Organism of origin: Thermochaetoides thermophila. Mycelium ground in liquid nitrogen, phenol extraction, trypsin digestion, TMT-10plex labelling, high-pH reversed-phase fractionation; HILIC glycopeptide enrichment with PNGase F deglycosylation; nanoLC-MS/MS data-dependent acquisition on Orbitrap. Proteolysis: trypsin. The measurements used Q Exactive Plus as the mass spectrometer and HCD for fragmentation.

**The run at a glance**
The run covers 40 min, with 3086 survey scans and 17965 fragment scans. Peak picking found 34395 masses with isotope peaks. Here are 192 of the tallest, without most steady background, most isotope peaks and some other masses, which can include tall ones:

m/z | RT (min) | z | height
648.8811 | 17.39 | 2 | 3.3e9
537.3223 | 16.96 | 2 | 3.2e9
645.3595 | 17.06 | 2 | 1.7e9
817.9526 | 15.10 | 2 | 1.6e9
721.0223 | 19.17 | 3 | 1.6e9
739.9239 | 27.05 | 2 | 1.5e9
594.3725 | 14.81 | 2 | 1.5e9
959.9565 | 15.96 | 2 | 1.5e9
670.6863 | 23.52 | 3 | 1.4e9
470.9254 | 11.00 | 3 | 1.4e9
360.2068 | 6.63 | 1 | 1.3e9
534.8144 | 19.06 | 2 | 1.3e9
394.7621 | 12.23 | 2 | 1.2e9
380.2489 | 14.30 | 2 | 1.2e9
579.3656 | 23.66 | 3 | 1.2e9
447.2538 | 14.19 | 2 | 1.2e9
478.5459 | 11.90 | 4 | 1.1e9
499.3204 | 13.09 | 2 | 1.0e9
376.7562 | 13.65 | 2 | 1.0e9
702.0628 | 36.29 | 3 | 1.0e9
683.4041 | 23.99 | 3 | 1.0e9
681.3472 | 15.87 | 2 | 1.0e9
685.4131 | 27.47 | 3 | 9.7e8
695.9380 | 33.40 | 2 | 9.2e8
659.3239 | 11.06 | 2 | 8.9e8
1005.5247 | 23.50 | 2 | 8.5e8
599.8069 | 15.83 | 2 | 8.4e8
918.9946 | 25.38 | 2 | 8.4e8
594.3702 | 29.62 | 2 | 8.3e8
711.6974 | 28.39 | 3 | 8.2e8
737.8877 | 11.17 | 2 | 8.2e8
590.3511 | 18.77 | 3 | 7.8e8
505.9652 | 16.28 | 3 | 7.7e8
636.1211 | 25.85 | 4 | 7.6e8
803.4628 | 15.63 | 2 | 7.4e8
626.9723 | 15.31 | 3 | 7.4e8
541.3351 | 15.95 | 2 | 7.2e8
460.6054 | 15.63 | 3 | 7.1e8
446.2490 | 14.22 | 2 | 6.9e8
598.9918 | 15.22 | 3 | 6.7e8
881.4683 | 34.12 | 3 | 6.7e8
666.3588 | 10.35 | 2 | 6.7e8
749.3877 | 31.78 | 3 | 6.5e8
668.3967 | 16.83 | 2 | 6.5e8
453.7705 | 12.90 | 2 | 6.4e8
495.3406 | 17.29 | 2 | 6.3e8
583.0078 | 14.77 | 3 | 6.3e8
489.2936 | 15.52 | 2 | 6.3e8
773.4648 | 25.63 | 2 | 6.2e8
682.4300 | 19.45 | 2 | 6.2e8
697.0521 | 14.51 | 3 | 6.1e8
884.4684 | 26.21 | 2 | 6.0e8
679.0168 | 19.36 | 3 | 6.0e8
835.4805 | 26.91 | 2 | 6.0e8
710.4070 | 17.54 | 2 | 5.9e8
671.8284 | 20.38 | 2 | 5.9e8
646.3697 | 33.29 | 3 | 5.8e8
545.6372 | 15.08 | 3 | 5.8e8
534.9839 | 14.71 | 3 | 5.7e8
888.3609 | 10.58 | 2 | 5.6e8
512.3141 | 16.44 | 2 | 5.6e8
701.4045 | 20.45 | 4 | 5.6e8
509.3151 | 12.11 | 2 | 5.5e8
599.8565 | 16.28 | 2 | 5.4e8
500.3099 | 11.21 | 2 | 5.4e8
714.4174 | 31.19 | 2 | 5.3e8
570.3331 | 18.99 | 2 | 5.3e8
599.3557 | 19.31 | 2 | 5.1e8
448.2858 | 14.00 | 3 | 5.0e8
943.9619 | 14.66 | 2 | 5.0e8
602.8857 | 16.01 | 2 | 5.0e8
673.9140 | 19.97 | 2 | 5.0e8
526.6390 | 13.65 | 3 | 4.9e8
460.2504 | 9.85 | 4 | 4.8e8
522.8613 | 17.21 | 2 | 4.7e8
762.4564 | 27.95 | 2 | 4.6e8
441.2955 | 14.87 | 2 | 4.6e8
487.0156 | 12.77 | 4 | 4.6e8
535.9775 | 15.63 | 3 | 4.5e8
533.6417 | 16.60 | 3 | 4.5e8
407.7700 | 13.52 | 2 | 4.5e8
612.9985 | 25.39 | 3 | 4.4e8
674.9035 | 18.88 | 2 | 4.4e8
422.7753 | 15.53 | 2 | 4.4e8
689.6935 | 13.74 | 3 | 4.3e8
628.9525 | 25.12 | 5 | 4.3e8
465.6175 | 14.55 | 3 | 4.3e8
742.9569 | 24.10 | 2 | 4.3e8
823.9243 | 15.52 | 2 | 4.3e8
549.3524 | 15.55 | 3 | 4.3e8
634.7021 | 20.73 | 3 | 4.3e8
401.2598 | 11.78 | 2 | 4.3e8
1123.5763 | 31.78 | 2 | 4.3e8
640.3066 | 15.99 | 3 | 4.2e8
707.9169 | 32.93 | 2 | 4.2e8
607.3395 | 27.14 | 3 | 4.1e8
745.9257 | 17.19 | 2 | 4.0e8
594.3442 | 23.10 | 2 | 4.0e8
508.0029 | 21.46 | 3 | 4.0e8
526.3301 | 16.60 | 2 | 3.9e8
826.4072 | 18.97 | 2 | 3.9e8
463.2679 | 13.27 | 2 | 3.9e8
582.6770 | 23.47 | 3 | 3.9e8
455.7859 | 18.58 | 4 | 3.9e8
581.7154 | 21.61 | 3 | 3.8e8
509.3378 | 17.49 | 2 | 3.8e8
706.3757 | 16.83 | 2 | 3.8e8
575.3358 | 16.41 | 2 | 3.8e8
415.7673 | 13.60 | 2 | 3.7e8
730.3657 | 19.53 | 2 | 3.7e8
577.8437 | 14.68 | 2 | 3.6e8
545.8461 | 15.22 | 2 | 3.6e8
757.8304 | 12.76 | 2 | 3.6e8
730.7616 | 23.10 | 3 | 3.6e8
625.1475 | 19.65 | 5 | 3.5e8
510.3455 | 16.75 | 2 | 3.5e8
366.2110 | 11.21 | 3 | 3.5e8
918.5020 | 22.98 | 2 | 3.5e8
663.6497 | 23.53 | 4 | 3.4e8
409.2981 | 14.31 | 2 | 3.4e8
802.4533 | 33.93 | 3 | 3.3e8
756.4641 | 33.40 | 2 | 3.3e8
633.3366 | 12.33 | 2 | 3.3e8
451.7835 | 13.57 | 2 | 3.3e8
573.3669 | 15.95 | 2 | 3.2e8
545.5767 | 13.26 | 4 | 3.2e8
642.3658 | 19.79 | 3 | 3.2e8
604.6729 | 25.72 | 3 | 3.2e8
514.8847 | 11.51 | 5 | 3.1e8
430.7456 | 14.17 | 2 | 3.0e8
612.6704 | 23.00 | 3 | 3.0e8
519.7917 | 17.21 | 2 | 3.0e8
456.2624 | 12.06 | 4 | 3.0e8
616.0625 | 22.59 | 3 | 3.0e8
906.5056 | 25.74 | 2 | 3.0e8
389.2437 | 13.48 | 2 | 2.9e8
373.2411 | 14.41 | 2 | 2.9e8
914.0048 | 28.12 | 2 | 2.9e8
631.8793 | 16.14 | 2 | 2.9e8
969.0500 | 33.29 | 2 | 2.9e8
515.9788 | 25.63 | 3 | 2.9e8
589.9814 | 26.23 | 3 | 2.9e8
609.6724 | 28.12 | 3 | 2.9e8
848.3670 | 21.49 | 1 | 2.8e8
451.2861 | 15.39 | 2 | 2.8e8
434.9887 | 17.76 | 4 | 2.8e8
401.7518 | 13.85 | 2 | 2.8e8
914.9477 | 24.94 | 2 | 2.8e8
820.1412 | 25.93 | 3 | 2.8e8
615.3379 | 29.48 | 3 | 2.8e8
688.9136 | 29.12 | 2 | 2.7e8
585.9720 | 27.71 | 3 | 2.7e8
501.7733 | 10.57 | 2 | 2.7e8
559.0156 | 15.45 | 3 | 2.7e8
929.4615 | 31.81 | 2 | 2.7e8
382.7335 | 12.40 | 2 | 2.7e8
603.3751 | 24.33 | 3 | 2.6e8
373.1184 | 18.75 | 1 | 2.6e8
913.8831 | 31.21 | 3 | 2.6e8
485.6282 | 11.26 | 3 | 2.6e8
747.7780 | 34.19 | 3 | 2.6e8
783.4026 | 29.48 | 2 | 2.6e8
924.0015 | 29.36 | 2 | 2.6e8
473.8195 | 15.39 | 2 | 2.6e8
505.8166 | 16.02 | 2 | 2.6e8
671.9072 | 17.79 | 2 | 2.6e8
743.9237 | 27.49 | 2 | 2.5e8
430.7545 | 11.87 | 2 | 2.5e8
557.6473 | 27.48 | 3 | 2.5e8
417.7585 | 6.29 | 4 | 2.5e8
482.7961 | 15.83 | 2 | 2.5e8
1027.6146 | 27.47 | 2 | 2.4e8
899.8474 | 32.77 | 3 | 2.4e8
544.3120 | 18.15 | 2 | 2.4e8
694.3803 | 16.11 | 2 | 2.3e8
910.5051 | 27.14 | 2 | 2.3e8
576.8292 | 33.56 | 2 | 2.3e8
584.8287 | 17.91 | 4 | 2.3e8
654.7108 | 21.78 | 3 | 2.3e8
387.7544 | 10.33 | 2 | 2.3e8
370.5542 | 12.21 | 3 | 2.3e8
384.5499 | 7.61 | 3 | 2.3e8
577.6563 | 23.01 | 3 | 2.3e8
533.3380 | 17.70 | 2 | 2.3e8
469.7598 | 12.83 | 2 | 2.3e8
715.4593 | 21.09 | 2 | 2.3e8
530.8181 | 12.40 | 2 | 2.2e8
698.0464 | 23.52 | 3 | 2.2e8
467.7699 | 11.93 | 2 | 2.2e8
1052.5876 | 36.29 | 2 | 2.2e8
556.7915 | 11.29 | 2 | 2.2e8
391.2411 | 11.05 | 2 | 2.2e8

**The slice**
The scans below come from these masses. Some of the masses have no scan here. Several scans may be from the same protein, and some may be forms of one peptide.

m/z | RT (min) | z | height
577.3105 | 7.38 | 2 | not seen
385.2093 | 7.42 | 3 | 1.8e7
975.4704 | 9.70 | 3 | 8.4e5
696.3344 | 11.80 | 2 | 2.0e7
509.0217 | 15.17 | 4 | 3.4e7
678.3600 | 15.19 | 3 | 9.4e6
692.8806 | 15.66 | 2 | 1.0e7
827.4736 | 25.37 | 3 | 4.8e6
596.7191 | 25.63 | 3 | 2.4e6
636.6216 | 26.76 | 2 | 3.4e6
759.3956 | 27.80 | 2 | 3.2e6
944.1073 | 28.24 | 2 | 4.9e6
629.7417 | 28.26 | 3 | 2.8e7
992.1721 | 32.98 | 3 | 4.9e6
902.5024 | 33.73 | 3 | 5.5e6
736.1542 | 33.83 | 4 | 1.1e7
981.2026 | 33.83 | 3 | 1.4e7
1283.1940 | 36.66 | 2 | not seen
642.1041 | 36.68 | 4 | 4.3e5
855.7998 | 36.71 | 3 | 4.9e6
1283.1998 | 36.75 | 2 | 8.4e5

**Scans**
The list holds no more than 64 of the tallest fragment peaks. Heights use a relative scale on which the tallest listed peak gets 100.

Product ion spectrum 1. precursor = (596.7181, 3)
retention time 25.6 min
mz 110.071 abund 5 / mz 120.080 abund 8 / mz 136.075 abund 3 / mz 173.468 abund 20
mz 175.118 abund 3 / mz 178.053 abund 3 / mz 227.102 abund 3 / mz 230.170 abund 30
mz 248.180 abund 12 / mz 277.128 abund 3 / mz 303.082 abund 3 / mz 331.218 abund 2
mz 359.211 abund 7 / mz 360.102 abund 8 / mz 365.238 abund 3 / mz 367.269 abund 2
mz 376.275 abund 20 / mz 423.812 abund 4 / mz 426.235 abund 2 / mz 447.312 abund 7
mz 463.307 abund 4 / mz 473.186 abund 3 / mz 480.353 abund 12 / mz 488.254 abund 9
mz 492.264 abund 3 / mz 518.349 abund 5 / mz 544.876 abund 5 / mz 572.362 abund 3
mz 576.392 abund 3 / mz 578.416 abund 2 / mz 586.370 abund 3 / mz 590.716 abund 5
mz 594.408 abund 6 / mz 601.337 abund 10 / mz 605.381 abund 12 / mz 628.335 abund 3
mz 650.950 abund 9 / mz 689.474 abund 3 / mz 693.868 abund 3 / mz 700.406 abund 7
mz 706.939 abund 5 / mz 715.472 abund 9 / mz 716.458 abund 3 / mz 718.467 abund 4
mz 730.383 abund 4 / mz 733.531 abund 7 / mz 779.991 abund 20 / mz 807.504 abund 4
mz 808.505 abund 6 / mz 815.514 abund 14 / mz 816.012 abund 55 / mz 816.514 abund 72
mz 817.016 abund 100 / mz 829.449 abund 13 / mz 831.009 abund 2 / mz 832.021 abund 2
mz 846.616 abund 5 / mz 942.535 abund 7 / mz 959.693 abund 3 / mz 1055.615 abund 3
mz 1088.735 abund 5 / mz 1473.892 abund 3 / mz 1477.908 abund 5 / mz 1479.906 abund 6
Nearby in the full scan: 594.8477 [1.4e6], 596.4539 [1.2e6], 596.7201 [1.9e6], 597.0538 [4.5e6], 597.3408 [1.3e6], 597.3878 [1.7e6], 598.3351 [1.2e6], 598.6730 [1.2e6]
Explained peaks:
376.275 y1 +K(+229.16)
733.531 y2 +K(+229.16)
367.269 y2²⁺
846.616 y3 +I
423.812 y3²⁺
959.693 y4 +I
480.353 y4²⁺
1088.735 y5 +E
544.876 y5²⁺
594.408 y6²⁺ +V
650.950 y7²⁺ +L
715.472 y8²⁺ +E
359.211 b1 +(+229.16)-E
488.254 b2 +E
601.337 b3 +L
700.406 b4 +V
829.449 b5 +E
942.535 b6 +I
1055.615 b7 +I
706.939 b8²⁺ +K(+229.16)
331.218 a1
590.716 precursor-H2O³⁺
230.170 intact tag
Ranking: {"(+229.16)-EELVEIIK(+229.16)K(+229.16)": "high"}

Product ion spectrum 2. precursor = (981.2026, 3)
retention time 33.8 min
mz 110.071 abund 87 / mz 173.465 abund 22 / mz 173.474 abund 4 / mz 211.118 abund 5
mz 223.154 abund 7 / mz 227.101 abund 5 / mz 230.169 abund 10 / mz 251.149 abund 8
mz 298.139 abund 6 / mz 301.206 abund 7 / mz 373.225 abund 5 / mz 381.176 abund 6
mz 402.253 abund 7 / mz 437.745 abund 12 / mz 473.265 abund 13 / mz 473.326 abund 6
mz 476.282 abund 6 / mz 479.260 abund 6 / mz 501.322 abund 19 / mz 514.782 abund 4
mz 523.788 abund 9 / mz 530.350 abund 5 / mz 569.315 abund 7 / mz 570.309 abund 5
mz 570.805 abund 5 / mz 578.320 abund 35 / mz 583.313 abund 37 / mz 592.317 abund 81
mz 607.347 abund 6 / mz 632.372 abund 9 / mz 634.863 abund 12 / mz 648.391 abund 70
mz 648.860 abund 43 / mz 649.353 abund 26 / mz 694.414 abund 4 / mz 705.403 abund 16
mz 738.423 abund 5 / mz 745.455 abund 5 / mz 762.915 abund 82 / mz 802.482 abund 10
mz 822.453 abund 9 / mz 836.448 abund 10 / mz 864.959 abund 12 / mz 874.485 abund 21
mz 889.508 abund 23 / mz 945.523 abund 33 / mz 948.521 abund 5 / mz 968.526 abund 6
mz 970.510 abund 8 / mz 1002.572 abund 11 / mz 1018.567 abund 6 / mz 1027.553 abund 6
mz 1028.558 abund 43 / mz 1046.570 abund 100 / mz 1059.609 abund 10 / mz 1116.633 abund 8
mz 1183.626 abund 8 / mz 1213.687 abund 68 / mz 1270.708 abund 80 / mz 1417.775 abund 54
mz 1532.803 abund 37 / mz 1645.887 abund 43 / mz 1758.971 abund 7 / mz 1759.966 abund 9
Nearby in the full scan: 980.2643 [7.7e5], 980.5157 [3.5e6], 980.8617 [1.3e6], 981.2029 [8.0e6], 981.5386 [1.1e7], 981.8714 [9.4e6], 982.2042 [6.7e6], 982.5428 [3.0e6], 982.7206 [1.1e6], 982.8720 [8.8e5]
Explained peaks:
476.282 y4
632.372 y6 +GV
802.482 y8 +GL
889.508 y9 +S
1059.609 y11 +GI
1116.633 y12 +G
1213.687 y13 +P
607.347 y13²⁺
1270.708 y14 +G
1417.775 y15 +F
1532.803 y16 +D
1645.887 y17 +L
1758.971 y18 +I
948.521 y19²⁺ +H
301.206 b1 +(+229.16)-A
402.253 b2 +T
501.322 b3 +V
648.391 b4 +F
874.485 b6 +PE
945.523 b7 +A
1046.570 b8 +T
1183.626 b9 +H
592.317 b9²⁺
648.860 b10²⁺ +I
705.403 b11²⁺ +L
762.915 b12²⁺ +D
836.448 b13²⁺ +F
864.959 b14²⁺ +G
970.510 b17²⁺ +PGG
1028.558 b8-H2O
583.313 b9-H2O²⁺
473.326 a3
223.154 internal HI-CO
227.101 internal PE
251.149 internal HI
298.139 internal PEA
479.260 internal HILD
110.071 imm H
230.169 intact tag
1759.966 y18+i
Ranking: {"(+229.16)-ATVFPEATHILDFGPGGISGLGVLTSR": "high"}

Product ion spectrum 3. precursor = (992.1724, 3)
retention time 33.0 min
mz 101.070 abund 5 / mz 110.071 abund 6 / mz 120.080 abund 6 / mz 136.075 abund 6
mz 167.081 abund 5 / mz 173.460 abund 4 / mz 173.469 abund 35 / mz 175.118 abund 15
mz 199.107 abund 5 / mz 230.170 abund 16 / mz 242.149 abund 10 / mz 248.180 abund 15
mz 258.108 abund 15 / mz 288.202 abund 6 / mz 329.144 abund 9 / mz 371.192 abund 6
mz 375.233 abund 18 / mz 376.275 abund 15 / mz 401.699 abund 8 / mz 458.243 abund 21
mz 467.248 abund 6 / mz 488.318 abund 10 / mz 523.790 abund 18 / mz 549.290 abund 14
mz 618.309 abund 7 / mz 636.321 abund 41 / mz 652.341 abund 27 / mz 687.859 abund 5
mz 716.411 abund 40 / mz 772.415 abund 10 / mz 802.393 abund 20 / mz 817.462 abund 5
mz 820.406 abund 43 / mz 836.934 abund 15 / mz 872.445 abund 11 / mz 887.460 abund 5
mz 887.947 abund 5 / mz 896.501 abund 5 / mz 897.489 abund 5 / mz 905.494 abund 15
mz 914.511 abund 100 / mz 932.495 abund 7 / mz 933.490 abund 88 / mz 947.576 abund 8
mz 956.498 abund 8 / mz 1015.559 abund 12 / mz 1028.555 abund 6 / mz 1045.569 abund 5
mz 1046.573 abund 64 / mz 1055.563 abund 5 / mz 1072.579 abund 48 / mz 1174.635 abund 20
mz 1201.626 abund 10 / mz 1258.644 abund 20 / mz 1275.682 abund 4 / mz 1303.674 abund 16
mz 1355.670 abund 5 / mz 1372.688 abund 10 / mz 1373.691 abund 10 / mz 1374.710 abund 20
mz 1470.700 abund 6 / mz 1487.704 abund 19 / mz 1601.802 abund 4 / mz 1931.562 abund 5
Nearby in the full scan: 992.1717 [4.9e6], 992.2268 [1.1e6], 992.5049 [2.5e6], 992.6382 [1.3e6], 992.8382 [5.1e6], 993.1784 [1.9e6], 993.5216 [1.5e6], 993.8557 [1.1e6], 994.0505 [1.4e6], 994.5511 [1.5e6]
Explained peaks:
175.118 y1 +R
288.202 y2 +I
375.233 y3 +S
488.318 y4 +L
716.411 y6 +PM
817.462 y7 +T
914.511 y8 +P
1015.559 y9 +T
1072.579 y10 +G
1201.626 y11 +E
1258.644 y12 +G
1372.688 y13 +N
1487.704 y14 +D
549.290 b3 +(+229.16)-TSM
636.321 b4 +S
820.406 b6 +PS
933.490 b7 +L
1046.573 b8 +L
1174.635 b9 +Q
1303.674 b10 +E
1374.710 b11 +A
896.501 y8-H2O
897.489 y8-NH3
1055.563 y10-NH3
1355.670 y13-NH3
618.309 b4-H2O
802.393 b6-H2O
1028.555 b8-H2O
905.494 a7
1275.682 a10
199.107 internal TP
242.149 internal LQ
258.108 internal QE
329.144 internal QEA
371.192 internal LQE
101.070 imm Q
230.170 intact tag
1373.691 y13+i
Ranking: {"(+229.16)-TSMSPSLLQEAIDNGEGTPTPMLSIR": "high"}

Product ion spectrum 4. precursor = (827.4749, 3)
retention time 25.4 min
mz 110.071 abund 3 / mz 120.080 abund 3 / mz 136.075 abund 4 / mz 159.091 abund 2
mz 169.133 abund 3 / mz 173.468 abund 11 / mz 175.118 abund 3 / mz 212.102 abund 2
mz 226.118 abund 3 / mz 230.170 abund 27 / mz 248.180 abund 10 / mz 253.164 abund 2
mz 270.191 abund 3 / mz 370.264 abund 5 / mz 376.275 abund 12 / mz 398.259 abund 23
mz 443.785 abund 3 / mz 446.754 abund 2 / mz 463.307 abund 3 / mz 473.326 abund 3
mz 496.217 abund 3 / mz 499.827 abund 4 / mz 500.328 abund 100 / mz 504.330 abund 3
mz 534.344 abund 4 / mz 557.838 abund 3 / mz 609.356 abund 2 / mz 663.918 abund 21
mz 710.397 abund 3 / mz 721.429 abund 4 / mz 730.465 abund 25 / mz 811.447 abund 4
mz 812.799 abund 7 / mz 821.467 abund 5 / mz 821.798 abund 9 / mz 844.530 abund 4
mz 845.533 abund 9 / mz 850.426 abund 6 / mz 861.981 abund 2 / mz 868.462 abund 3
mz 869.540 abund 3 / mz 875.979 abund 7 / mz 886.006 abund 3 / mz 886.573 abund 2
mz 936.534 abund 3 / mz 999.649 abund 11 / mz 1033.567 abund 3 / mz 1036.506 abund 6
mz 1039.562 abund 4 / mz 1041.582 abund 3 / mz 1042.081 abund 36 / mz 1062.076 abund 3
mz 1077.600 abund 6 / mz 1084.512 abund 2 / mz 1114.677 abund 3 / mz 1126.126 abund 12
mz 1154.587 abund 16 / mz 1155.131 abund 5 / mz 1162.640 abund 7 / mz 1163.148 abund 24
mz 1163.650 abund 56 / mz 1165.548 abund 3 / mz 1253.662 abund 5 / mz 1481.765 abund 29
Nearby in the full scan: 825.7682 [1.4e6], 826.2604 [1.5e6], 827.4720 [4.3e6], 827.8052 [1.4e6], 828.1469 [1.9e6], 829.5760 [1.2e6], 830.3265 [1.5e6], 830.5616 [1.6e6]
Explained peaks:
376.275 y1 +K(+229.16)
463.307 y2 +S
534.344 y3 +A
730.465 y5 +PV
886.573 y6 +R
443.785 y6²⁺
999.649 y7 +I
500.328 y7²⁺
1114.677 y8 +D
557.838 y8²⁺
663.918 y10²⁺ +VI
721.429 y11²⁺ +D
886.006 y14²⁺ +TVE
936.534 y15²⁺ +T
1042.081 y17²⁺ +PN
1077.600 y18²⁺ +A
398.259 b2 +(+229.16)-PA
609.356 b4 +PN
710.397 b5 +T
811.447 b6 +T
1039.562 b8 +VE
1154.587 b9 +D
1253.662 b10 +V
1481.765 b12 +ID
875.979 b14²⁺ +IR
869.540 y6-NH3
1033.567 y17-NH3²⁺
370.264 a2
821.467 precursor-H2O³⁺
821.798 precursor-NH3³⁺
212.102 internal PN
270.191 internal IR
230.170 intact tag
Ranking: {"(+229.16)-PAPNTTVEDVIDIRPVASK(+229.16)": "high"}

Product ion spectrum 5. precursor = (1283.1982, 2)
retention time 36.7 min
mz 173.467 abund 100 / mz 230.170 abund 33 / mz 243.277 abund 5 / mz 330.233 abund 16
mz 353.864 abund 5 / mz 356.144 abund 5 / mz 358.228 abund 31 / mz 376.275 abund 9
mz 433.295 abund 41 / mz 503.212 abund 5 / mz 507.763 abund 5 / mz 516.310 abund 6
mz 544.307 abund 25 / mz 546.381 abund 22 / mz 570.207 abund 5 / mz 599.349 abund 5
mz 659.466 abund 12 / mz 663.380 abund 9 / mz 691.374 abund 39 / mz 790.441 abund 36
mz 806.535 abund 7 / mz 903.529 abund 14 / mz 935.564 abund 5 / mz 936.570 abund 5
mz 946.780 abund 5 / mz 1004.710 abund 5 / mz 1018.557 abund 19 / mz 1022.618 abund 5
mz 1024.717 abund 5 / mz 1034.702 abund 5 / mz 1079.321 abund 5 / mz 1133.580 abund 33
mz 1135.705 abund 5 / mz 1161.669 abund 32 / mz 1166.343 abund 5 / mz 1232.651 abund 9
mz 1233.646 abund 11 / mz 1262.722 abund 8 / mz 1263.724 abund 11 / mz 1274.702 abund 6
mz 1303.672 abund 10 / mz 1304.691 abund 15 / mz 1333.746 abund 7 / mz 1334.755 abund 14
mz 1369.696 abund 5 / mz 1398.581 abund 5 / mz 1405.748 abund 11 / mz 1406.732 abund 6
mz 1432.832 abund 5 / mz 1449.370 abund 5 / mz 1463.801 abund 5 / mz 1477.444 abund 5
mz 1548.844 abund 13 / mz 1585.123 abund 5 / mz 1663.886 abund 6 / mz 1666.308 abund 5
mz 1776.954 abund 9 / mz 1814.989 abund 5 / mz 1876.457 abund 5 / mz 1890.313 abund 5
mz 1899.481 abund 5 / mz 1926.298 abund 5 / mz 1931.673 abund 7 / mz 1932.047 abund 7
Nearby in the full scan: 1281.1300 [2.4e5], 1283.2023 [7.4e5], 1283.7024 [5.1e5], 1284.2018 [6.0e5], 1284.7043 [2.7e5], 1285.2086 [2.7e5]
Explained peaks:
376.275 y1 +K(+229.16)
433.295 y2 +G
546.381 y3 +L
659.466 y4 +L
806.535 y5 +F
935.564 y6 +E
1161.669 y8 +PE
1262.722 y9 +T
1333.746 y10 +A
1432.832 y11 +V
358.228 b1 +(+229.16)-Q
544.307 b2 +W
691.374 b3 +F
790.441 b4 +V
903.529 b5 +L
1018.557 b6 +D
1133.580 b7 +D
1232.651 b8 +V
1303.672 b9 +A
330.233 a1
516.310 a2
663.380 a3
1274.702 precursor-NH3²⁺
356.144 internal PEE
503.212 internal PEEF
230.170 intact tag
936.570 y6+i
1233.646 b8+i
1263.724 y9+i
Ranking: {"(+229.16)-QWFVLDDVATPEEFLLGK(+229.16)": "high"}

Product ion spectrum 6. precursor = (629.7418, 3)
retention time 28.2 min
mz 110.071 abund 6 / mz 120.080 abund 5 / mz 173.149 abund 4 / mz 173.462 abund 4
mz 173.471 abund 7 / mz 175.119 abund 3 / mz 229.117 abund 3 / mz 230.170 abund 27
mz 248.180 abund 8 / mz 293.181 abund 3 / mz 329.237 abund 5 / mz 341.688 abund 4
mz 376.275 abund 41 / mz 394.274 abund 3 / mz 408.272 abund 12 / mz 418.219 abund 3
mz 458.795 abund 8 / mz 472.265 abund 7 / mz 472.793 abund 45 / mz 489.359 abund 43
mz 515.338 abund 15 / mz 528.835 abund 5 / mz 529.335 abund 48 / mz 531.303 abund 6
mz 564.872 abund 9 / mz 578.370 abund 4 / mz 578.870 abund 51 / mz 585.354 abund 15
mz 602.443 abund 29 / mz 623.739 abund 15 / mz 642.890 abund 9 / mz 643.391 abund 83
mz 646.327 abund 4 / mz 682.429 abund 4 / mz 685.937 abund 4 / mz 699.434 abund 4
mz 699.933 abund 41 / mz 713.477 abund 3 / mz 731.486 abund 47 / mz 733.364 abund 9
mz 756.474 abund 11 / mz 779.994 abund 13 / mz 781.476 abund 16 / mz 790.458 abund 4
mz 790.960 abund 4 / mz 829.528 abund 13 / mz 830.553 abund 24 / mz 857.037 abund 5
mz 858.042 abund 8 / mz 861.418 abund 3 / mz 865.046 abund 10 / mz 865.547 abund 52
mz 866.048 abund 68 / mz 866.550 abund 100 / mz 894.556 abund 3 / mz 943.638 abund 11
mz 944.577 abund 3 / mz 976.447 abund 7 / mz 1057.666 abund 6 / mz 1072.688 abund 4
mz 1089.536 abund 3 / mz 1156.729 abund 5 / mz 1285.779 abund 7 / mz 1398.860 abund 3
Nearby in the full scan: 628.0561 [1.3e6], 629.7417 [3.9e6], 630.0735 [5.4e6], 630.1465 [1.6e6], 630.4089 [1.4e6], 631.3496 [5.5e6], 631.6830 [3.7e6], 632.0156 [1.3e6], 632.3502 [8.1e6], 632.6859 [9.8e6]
Explained peaks:
376.275 y1 +K(+229.16)
489.359 y2 +I
602.443 y3 +I
731.486 y4 +E
830.553 y5 +V
943.638 y6 +L
1072.688 y7 +E
779.994 y9²⁺ +K(+229.16)E
329.237 b1 +(+229.16)-V
408.272 b3²⁺ +K(+229.16)E
944.577 b4 +E
472.793 b4²⁺
1057.666 b5 +L
529.335 b5²⁺
1156.729 b6 +V
578.870 b6²⁺
1285.779 b7 +E
643.391 b7²⁺
1398.860 b8 +I
699.933 b8²⁺
756.474 b9²⁺ +I
713.477 y4-H2O
623.739 precursor-H2O³⁺
229.117 internal VE
230.170 intact tag
Ranking: {"(+229.16)-VK(+229.16)EELVEIIK(+229.16)": "high"}

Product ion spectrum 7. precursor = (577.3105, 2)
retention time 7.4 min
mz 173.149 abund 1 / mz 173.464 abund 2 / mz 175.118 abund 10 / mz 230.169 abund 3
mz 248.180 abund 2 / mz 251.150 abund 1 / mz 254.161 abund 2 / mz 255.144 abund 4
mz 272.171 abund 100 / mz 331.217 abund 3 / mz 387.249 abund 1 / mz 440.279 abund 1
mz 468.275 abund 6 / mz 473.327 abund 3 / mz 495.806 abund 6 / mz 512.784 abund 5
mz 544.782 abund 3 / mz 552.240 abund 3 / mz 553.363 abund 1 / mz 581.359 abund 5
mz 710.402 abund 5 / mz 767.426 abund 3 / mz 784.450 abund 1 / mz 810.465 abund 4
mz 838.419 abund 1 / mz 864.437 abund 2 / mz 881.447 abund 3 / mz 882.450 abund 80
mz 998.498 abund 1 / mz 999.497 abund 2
Explained peaks:
175.118 y1 +R
272.171 y2 +P
331.217 b1 +(+229.16)-T
468.275 b2 +H
581.359 b3 +L
710.402 b4 +E
767.426 b5 +G
882.450 b6 +D
254.161 y2-H2O
255.144 y2-NH3
864.437 b6-H2O
440.279 a2
553.363 a3
251.150 internal HL
230.169 intact tag
Ranking: {"(+229.16)-THLEGDPR": "high"}

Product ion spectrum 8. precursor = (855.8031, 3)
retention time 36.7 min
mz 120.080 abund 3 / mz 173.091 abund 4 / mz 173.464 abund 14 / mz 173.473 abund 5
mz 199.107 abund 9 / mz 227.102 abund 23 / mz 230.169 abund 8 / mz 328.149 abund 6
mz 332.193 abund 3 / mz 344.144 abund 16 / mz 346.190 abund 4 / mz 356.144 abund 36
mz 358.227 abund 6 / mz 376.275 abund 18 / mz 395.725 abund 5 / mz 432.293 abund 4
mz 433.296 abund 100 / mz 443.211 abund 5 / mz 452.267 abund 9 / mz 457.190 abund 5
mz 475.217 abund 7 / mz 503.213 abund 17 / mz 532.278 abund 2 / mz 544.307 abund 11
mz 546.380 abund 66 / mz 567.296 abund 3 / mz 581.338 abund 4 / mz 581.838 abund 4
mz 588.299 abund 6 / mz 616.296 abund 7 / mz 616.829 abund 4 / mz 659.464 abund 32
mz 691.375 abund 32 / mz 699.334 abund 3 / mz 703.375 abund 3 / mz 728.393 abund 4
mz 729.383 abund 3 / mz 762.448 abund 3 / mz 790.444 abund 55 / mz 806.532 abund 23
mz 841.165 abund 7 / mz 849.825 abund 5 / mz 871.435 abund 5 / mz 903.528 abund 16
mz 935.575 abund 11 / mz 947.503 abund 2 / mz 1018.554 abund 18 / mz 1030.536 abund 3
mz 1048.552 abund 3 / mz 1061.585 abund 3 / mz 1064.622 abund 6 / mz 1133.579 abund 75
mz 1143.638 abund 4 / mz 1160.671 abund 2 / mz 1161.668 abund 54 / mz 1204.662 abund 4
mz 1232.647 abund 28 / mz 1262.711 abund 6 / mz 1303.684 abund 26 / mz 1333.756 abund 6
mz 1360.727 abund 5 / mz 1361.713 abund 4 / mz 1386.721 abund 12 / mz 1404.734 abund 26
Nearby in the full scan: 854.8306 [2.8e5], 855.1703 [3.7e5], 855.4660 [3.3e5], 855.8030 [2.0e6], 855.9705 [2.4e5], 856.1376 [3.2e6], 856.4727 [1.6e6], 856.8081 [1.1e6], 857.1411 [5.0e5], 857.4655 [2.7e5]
The same neutral mass as scan 5, at another charge and at about the same time. The peaks in common include scan 5's y2, y3, y4, y5, y6, y8, y9 and y10.
Explained peaks:
376.275 y1 +K(+229.16)
433.296 y2 +G
546.380 y3 +L
659.464 y4 +L
806.532 y5 +F
935.575 y6 +E
1064.622 y7 +E
1161.668 y8 +P
581.338 y8²⁺
1262.711 y9 +T
1333.756 y10 +A
358.227 b1 +(+229.16)-Q
544.307 b2 +W
691.375 b3 +F
790.444 b4 +V
903.528 b5 +L
1018.554 b6 +D
1133.579 b7 +D
1232.647 b8 +V
1303.684 b9 +A
1404.734 b10 +T
1386.721 b10-H2O
762.448 a4
173.091 internal AT
199.107 internal TP
227.102 internal PE
328.149 internal TPE
344.144 internal LDD
356.144 internal PEE
443.211 internal VLDD
457.190 internal TPEE
503.213 internal PEEF
616.296 internal PEEFL
729.383 internal PEEFLL
120.080 imm F
230.169 intact tag
581.838 y8²⁺+i
Ranking: {"(+229.16)-QWFVLDDVATPEEFLLGK(+229.16)": "high"}

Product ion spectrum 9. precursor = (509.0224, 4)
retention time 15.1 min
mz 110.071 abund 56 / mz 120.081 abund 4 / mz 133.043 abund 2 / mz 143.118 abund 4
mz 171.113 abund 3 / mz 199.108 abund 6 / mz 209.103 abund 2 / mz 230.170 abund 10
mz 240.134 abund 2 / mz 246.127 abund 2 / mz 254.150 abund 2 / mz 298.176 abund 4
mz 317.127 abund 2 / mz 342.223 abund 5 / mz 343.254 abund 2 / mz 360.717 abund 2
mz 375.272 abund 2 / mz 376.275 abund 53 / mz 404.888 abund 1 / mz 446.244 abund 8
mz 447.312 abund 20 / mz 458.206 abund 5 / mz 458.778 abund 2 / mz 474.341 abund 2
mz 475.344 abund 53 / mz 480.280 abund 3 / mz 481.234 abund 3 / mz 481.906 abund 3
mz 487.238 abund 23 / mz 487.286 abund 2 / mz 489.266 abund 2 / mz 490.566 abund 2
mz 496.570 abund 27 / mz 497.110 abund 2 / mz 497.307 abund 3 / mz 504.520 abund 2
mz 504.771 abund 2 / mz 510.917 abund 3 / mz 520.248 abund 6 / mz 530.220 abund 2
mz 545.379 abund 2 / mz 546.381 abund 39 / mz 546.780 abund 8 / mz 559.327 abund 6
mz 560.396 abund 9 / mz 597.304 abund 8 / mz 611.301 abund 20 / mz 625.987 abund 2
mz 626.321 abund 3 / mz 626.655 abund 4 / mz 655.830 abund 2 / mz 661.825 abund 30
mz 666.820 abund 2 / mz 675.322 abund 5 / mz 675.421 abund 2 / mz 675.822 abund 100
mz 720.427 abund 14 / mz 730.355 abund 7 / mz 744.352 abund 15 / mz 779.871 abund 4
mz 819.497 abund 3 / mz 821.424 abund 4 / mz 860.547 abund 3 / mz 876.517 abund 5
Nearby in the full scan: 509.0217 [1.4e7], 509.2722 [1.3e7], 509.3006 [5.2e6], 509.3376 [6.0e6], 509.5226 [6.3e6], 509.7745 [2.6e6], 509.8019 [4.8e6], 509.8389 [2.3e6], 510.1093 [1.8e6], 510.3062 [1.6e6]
Explained peaks:
376.275 y1 +K(+229.16)
475.344 y2 +V
546.381 y3 +A
342.223 y4²⁺ +H
404.888 y8³⁺
446.244 b2 +(+229.16)-SE
559.327 b3 +L
821.424 b5 +FD
489.266 b6²⁺ +R
546.780 b7²⁺ +D
611.301 b8²⁺ +E
675.822 b9²⁺ +E
744.352 b10²⁺ +H
496.570 b10³⁺
779.871 b11²⁺ +A
520.248 b11³⁺
655.830 y9-NH3²⁺
666.820 b9-H2O²⁺
504.520 precursor-H2O⁴⁺
504.771 precursor-NH3⁴⁺
143.118 internal AV-CO
171.113 internal AV
209.103 internal HA
530.220 internal RDEE
110.071 imm H
120.081 imm F
230.170 intact tag
Ranking: {"(+229.16)-SELFDRDEEHAVK(+229.16)": "high"}

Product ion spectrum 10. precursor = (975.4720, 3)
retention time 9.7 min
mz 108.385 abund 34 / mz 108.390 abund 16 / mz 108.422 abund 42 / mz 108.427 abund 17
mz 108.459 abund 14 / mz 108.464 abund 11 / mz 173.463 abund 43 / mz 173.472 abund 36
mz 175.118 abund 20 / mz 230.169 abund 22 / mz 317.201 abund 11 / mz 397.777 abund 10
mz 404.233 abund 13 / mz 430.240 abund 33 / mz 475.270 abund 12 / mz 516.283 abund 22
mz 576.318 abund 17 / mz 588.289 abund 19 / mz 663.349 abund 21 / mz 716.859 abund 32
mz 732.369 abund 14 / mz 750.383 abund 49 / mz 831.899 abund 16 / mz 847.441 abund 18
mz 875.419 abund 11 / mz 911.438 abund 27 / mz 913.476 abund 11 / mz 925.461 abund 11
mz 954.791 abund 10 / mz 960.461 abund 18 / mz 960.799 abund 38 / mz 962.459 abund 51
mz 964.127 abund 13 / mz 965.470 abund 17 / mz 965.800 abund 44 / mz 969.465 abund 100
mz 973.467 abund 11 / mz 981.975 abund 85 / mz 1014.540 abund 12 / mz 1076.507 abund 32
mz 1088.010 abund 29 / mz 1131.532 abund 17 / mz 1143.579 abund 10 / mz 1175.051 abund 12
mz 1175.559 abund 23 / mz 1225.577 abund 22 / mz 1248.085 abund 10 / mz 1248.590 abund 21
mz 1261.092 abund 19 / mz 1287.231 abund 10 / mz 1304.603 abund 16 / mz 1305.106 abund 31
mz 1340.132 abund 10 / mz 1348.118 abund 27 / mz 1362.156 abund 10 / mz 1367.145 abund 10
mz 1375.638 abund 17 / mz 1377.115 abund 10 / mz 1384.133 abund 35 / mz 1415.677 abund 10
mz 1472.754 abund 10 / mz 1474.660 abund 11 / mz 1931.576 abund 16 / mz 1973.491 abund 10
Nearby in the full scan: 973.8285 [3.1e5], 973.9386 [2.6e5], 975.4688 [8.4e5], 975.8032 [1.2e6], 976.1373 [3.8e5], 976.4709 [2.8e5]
Explained peaks:
175.118 y1 +R
430.240 y4 +PSA
516.283 y10²⁺
716.859 y14²⁺
831.899 y16²⁺ +TE
875.419 y17²⁺ +S
981.975 y19²⁺ +NV
1088.010 y21²⁺ +PD
1131.532 y22²⁺ +S
1175.051 y23²⁺ +S
1225.577 y24²⁺ +T
1261.092 y25²⁺ +A
1304.603 y26²⁺ +S
317.201 b1 +(+229.16)-S
404.233 b2 +S
475.270 b3 +A
576.318 b4 +T
663.349 b5 +S
750.383 b6 +S
847.441 b7 +P
962.459 b8 +D
1076.507 b9 +N
1175.559 b10 +V
1248.085 b23²⁺
1340.132 b25²⁺ +PS
1375.638 b26²⁺ +A
913.476 y9-NH3
1014.540 y10-NH3
1143.579 y11-NH3
1415.677 y14-NH3
973.467 y19-NH3²⁺
732.369 b6-H2O
1367.145 b26-NH3²⁺
969.465 precursor-H2O³⁺
230.169 intact tag
1248.590 b23²⁺+i
1305.106 y26²⁺+i
Ranking: {"(+229.16)-SSATSSPDNVSTEANSETTTAARPSAR": "high"}

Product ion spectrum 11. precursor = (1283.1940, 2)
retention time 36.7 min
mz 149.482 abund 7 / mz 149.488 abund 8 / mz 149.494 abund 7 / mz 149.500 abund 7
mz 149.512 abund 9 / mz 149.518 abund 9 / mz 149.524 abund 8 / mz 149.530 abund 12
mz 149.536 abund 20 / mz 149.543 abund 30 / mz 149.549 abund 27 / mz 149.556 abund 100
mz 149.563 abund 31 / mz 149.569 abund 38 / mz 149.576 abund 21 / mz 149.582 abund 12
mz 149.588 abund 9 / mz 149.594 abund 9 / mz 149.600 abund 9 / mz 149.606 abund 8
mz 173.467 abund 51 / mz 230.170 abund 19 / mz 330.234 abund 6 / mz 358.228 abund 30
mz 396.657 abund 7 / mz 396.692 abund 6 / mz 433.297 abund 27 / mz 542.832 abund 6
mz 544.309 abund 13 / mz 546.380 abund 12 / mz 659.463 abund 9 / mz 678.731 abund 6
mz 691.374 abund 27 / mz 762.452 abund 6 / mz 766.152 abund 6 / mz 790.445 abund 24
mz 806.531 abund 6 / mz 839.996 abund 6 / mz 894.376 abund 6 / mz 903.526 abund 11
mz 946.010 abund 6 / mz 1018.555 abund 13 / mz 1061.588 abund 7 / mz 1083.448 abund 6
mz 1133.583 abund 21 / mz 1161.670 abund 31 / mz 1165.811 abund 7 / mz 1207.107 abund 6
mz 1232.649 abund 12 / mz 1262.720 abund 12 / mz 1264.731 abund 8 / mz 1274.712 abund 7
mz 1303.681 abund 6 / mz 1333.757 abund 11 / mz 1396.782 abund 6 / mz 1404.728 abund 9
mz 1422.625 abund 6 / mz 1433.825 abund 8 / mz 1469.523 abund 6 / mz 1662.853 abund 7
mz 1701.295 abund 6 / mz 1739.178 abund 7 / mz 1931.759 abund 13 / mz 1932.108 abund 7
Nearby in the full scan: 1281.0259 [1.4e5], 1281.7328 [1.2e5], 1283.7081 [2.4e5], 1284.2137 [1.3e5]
Same precursor as scan 5 and at about the same time. The peaks in common include scan 5's b9, y2, y3, y4, y5, y8, y9 and y10.
Explained peaks:
433.297 y2 +GK(+229.16)
546.380 y3 +L
659.463 y4 +L
806.531 y5 +F
1161.670 y8 +PEE
1262.720 y9 +T
1333.757 y10 +A
358.228 b1 +(+229.16)-Q
544.309 b2 +W
691.374 b3 +F
790.445 b4 +V
903.526 b5 +L
1018.555 b6 +D
1133.583 b7 +D
1232.649 b8 +V
1303.681 b9 +A
1404.728 b10 +T
330.234 a1
762.452 a4
230.170 intact tag
Ranking: {"(+229.16)-QWFVLDDVATPEEFLLGK(+229.16)": "fairly high"}

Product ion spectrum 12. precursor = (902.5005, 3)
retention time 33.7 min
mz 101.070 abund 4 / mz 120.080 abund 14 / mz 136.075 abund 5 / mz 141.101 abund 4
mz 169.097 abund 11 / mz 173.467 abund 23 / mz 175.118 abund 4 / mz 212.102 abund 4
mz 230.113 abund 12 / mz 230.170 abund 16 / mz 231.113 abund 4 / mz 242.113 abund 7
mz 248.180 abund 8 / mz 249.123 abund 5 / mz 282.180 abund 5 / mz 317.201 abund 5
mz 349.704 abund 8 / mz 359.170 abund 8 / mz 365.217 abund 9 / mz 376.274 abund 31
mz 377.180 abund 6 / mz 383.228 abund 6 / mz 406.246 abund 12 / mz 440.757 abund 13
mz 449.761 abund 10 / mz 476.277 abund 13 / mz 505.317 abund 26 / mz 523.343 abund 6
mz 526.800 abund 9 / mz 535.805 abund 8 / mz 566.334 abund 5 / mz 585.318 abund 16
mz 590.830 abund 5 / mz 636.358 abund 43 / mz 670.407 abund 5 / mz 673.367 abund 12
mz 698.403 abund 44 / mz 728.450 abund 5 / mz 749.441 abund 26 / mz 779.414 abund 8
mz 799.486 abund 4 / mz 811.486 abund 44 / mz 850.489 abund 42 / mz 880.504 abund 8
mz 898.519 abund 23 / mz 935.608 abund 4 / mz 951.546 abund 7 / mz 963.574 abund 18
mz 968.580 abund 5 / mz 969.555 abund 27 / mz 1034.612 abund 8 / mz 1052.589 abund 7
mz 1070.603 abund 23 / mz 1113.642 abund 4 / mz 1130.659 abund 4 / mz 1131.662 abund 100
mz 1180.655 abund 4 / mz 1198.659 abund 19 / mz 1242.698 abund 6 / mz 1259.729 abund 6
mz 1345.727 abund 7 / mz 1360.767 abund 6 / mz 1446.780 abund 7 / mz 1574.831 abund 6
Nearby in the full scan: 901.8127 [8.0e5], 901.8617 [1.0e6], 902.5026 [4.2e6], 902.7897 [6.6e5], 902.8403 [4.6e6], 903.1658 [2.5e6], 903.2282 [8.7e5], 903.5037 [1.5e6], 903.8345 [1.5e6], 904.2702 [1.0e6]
Explained peaks:
376.274 y1 +K(+229.16)
505.317 y2 +E
636.358 y3 +M
749.441 y4 +L
850.489 y5 +T
963.574 y6 +L
1034.612 y7 +A
1131.662 y8 +P
566.334 y8²⁺
1259.729 y9 +Q
1360.767 y10 +T
317.201 b1 +(+229.16)-S
585.318 b4 +PNG
698.403 b5 +L
811.486 b6 +L
898.519 b7 +S
969.555 b8 +A
1070.603 b9 +T
1198.659 b10 +Q
1345.727 b11 +F
1446.780 b12 +T
1574.831 b13 +Q
1113.642 y8-H2O
1242.698 y9-NH3
880.504 b7-H2O
951.546 b8-H2O
1052.589 b9-H2O
1180.655 b10-H2O
670.407 a5
141.101 internal PA-CO
169.097 internal PA
212.102 internal PN
230.113 internal TQ
231.113 internal FT-H2O
249.123 internal FT
282.180 internal PAL
359.170 internal TQF-H2O
377.180 internal TQF
383.228 internal PALT
101.070 imm Q
120.080 imm F
230.170 intact tag
Ranking: {"(+229.16)-SPNGLLSATQFTQPALTLMEK(+229.16)": "high"}

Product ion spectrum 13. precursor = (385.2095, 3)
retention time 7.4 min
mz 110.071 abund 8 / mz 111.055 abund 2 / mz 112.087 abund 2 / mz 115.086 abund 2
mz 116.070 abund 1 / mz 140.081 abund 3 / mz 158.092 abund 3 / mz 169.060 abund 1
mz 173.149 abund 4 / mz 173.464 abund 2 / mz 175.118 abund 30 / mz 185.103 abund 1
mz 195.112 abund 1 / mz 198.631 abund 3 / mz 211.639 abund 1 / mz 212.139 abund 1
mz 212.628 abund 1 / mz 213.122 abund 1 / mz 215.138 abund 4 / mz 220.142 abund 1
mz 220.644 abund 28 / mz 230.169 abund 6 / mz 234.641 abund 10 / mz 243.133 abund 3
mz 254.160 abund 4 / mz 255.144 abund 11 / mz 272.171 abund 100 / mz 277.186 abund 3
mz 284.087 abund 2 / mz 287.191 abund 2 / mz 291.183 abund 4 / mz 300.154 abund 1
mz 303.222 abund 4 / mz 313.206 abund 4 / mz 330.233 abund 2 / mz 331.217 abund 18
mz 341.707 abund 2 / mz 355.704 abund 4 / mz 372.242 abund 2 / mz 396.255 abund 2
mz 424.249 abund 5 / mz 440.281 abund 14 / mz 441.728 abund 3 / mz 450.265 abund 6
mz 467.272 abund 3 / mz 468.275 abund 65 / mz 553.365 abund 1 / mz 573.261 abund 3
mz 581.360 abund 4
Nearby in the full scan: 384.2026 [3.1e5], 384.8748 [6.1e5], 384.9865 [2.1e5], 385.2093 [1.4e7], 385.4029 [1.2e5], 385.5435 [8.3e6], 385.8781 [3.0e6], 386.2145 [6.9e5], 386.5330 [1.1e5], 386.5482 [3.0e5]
The same neutral mass as scan 7, at another charge and at about the same time. Recurring here: that scan's b1, b2, b3, y1 and y2.
Explained peaks:
175.118 y1 +R
272.171 y2 +P
573.261 y5 +EGD
331.217 b1 +(+229.16)-T
468.275 b2 +H
234.641 b2²⁺
581.360 b3 +L
291.183 b3²⁺
355.704 b4²⁺ +E
441.728 b6²⁺ +GD
158.092 y1-NH3
254.160 y2-H2O
255.144 y2-NH3
450.265 b2-H2O
303.222 a1
440.281 a2
553.365 a3
215.138 internal LE-CO
243.133 internal LE
300.154 internal LEG
110.071 imm H
112.087 imm R-NH3
230.169 intact tag
Ranking: {"(+229.16)-THLEGDPR": "high"}

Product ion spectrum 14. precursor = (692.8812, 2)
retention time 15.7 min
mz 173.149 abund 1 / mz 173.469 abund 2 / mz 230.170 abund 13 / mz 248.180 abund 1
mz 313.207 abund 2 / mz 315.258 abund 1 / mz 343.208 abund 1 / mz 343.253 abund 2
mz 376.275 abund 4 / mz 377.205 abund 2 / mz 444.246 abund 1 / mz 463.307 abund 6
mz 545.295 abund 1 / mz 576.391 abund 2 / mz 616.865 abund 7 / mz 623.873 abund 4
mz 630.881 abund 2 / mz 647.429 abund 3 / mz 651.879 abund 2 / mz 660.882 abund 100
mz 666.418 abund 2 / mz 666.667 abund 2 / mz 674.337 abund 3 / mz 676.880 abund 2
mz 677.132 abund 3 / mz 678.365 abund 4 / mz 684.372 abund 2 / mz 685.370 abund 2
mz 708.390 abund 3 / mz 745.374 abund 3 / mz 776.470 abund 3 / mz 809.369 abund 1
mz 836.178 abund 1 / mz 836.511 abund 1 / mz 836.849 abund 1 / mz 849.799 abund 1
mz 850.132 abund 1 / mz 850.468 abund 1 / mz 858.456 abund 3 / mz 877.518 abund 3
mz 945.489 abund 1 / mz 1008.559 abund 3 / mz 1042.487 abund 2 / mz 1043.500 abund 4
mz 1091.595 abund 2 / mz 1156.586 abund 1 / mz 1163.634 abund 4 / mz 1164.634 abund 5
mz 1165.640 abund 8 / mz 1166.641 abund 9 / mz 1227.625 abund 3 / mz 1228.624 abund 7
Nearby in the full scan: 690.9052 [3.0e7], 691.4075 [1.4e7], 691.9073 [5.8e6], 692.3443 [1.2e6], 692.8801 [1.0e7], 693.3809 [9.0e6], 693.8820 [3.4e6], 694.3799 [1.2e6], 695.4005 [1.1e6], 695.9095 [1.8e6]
Explained peaks:
376.275 y1 +K(+229.16)
463.307 y2 +S
576.391 y3 +I
647.429 y4 +A
776.470 y5 +E
877.518 y6 +T
1008.559 y7 +M
377.205 b1 +(+229.16)-M(+15.99)
809.369 b5
444.246 b2-CH4SO
545.295 b3-CH4SO
674.337 b4-CH4SO
745.374 b5-CH4SO
858.456 b6-CH4SO
945.489 b7-CH4SO
660.882 precursor-CH4SO²⁺
684.372 precursor-NH3²⁺
230.170 intact tag
Ranking: {"(+229.16)-M(+15.99)MTEAISK(+229.16)": "fairly high"}

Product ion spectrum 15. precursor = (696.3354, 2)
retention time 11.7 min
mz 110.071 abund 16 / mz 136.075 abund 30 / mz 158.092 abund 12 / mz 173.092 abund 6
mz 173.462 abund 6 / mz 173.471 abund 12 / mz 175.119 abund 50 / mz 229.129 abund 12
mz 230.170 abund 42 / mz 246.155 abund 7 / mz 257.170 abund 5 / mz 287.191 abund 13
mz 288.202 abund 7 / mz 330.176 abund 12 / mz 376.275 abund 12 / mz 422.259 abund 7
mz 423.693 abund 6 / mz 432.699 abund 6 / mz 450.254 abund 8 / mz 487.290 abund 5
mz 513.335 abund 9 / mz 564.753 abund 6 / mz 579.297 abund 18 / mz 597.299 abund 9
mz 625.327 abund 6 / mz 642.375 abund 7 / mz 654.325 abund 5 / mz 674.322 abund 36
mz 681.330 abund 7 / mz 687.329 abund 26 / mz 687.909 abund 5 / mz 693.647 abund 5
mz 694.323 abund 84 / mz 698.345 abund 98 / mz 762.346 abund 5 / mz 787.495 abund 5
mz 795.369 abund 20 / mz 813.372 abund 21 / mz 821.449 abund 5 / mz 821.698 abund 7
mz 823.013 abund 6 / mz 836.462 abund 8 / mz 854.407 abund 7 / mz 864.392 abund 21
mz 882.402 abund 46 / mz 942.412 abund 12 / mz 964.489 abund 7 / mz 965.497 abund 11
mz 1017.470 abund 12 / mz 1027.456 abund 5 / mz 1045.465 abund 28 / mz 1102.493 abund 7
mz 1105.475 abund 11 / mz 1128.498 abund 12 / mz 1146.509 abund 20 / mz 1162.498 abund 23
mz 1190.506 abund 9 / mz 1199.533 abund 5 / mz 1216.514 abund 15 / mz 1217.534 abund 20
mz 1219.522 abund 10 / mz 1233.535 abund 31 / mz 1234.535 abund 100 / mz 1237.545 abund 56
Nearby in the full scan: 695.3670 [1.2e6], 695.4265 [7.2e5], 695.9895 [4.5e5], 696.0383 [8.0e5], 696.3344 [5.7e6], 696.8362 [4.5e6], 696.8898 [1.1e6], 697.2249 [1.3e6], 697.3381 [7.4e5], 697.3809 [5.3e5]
Explained peaks:
175.119 y1 +R
246.155 y2 +A
597.299 y5 +SYT
698.345 y6 +T
813.372 y7 +D
942.412 y8 +E
1105.475 y9 +Y
287.191 b1 +(+229.16)-G
450.254 b2 +Y
579.297 b3 +E
694.323 b4 +D
795.369 b5 +T
882.402 b6 +S
1045.465 b7 +Y
1146.509 b8 +T
158.092 y1-NH3
229.129 y2-NH3
330.176 y3-NH3
864.392 b6-H2O
1027.456 b7-H2O
1128.498 b8-H2O
1199.533 b9-H2O
422.259 a2
854.407 a6
1017.470 a7
687.329 precursor-H2O²⁺
173.092 internal TA
136.075 imm Y
230.170 intact tag
Ranking: {"(+229.16)-GYEDTSYTAR": "high"}

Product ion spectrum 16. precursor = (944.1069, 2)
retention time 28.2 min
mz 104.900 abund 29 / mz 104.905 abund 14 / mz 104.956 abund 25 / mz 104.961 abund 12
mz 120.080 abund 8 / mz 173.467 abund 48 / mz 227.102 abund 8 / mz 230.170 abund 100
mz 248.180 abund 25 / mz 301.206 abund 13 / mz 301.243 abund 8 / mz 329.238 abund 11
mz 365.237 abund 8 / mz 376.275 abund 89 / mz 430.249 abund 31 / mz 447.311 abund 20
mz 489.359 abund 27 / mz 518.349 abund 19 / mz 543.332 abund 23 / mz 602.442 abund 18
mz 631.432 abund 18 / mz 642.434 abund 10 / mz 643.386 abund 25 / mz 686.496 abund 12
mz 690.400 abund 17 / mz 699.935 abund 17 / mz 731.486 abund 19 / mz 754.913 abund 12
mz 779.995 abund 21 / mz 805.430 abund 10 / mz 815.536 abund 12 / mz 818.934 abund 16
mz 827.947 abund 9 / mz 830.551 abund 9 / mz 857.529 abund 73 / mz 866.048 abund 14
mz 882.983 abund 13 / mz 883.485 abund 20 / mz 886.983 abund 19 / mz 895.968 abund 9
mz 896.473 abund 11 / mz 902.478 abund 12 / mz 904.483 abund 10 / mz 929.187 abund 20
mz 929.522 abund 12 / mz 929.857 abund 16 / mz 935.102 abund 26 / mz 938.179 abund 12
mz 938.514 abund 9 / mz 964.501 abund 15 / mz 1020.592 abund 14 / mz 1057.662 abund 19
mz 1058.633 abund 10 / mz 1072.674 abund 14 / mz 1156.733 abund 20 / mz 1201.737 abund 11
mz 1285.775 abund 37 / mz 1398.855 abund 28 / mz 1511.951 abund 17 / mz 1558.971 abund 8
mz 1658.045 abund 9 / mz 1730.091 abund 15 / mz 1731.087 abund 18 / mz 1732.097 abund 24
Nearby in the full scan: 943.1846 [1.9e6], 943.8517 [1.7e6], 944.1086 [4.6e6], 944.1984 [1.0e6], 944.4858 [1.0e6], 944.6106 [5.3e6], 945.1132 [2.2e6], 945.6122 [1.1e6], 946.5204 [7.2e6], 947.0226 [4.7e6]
Same neutral mass as scan 6, in a different charge state and at about the same time. Shared peaks include that scan's b8²⁺, y1, y2, y3, y4, y5, y7 and y9²⁺.
Explained peaks:
376.275 y1 +K(+229.16)
489.359 y2 +I
602.442 y3 +I
731.486 y4 +E
830.551 y5 +V
1072.674 y7 +EL
1558.971 y9 +K(+229.16)E
779.995 y9²⁺
329.238 b1 +(+229.16)-V
686.496 b2 +K(+229.16)
815.536 b3 +E
1057.662 b5 +EL
1156.733 b6 +V
1285.775 b7 +E
643.386 b7²⁺
1398.855 b8 +I
699.935 b8²⁺
1511.951 b9 +I
301.243 a1
935.102 precursor-H2O²⁺
230.170 intact tag
Ranking: {"(+229.16)-VK(+229.16)EELVEIIK(+229.16)": "high"}

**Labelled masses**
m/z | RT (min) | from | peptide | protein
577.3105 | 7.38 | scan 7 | (+229.16)-THLEGDPR | Tyrosinase copper-binding domain-containing protein (G0S2W4)
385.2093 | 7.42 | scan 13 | (+229.16)-THLEGDPR | Tyrosinase copper-binding domain-containing protein (G0S2W4)
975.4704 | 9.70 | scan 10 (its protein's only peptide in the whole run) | (+229.16)-SSATSSPDNVSTEANSETTTAARPSAR | Uncharacterized protein (G0SCI4) (rests on one peptide)
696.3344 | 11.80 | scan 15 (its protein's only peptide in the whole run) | (+229.16)-GYEDTSYTAR | Putative cytoplasm protein (G0SFB0) (rests on one peptide)
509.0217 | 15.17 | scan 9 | (+229.16)-SELFDRDEEHAVK(+229.16) | Fatty acid synthase subunit beta (G0S867)
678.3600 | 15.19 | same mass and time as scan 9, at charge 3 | (+229.16)-SELFDRDEEHAVK(+229.16) | Fatty acid synthase subunit beta (G0S867)
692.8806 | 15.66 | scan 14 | (+229.16)-M(+15.99)MTEAISK(+229.16) | Fatty acid synthase subunit beta (G0S867)
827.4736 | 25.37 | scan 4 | (+229.16)-PAPNTTVEDVIDIRPVASK(+229.16) | Tyrosinase copper-binding domain-containing protein (G0S2W4)
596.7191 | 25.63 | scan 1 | (+229.16)-EELVEIIK(+229.16)K(+229.16) | Fatty acid synthase subunit beta (G0S867)
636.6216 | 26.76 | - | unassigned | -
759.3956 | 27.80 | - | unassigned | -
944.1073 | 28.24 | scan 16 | (+229.16)-VK(+229.16)EELVEIIK(+229.16) | Fatty acid synthase subunit beta (G0S867)
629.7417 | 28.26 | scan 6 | (+229.16)-VK(+229.16)EELVEIIK(+229.16) | Fatty acid synthase subunit beta (G0S867)
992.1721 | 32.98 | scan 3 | (+229.16)-TSMSPSLLQEAIDNGEGTPTPMLSIR | Fatty acid synthase subunit beta (G0S867)
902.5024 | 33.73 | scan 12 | (+229.16)-SPNGLLSATQFTQPALTLMEK(+229.16) | Fatty acid synthase subunit beta (G0S867)
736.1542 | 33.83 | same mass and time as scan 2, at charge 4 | (+229.16)-ATVFPEATHILDFGPGGISGLGVLTSR | Fatty acid synthase subunit beta (G0S867)
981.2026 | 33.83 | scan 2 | (+229.16)-ATVFPEATHILDFGPGGISGLGVLTSR | Fatty acid synthase subunit beta (G0S867)
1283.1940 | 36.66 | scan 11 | (+229.16)-QWFVLDDVATPEEFLLGK(+229.16) | Fatty acid synthase subunit beta (G0S867)
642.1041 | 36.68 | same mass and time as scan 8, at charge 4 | (+229.16)-QWFVLDDVATPEEFLLGK(+229.16) | Fatty acid synthase subunit beta (G0S867)
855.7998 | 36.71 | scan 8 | (+229.16)-QWFVLDDVATPEEFLLGK(+229.16) | Fatty acid synthase subunit beta (G0S867)
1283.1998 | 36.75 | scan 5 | (+229.16)-QWFVLDDVATPEEFLLGK(+229.16) | Fatty acid synthase subunit beta (G0S867)

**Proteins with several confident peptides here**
- Scans 1, 2, 3, 5, 6, 8, 9, 11, 12, 14 and 16: 8 peptides of Fatty acid synthase subunit beta (CTHT_0037750, G0S867, Chaetomium thermophilum). These scans cover residues 329-354, 504-530, 556-568, 641-648, 1472-1489, 1798-1818 and 1968-1978 of its 2122 residues.
- Scans 4, 7 and 13: 2 peptides of Tyrosinase copper-binding domain-containing protein (CTHT_0018720, G0S2W4, Chaetomium thermophilum). These scans cover residues 268-275 and 344-362 of its 382 residues.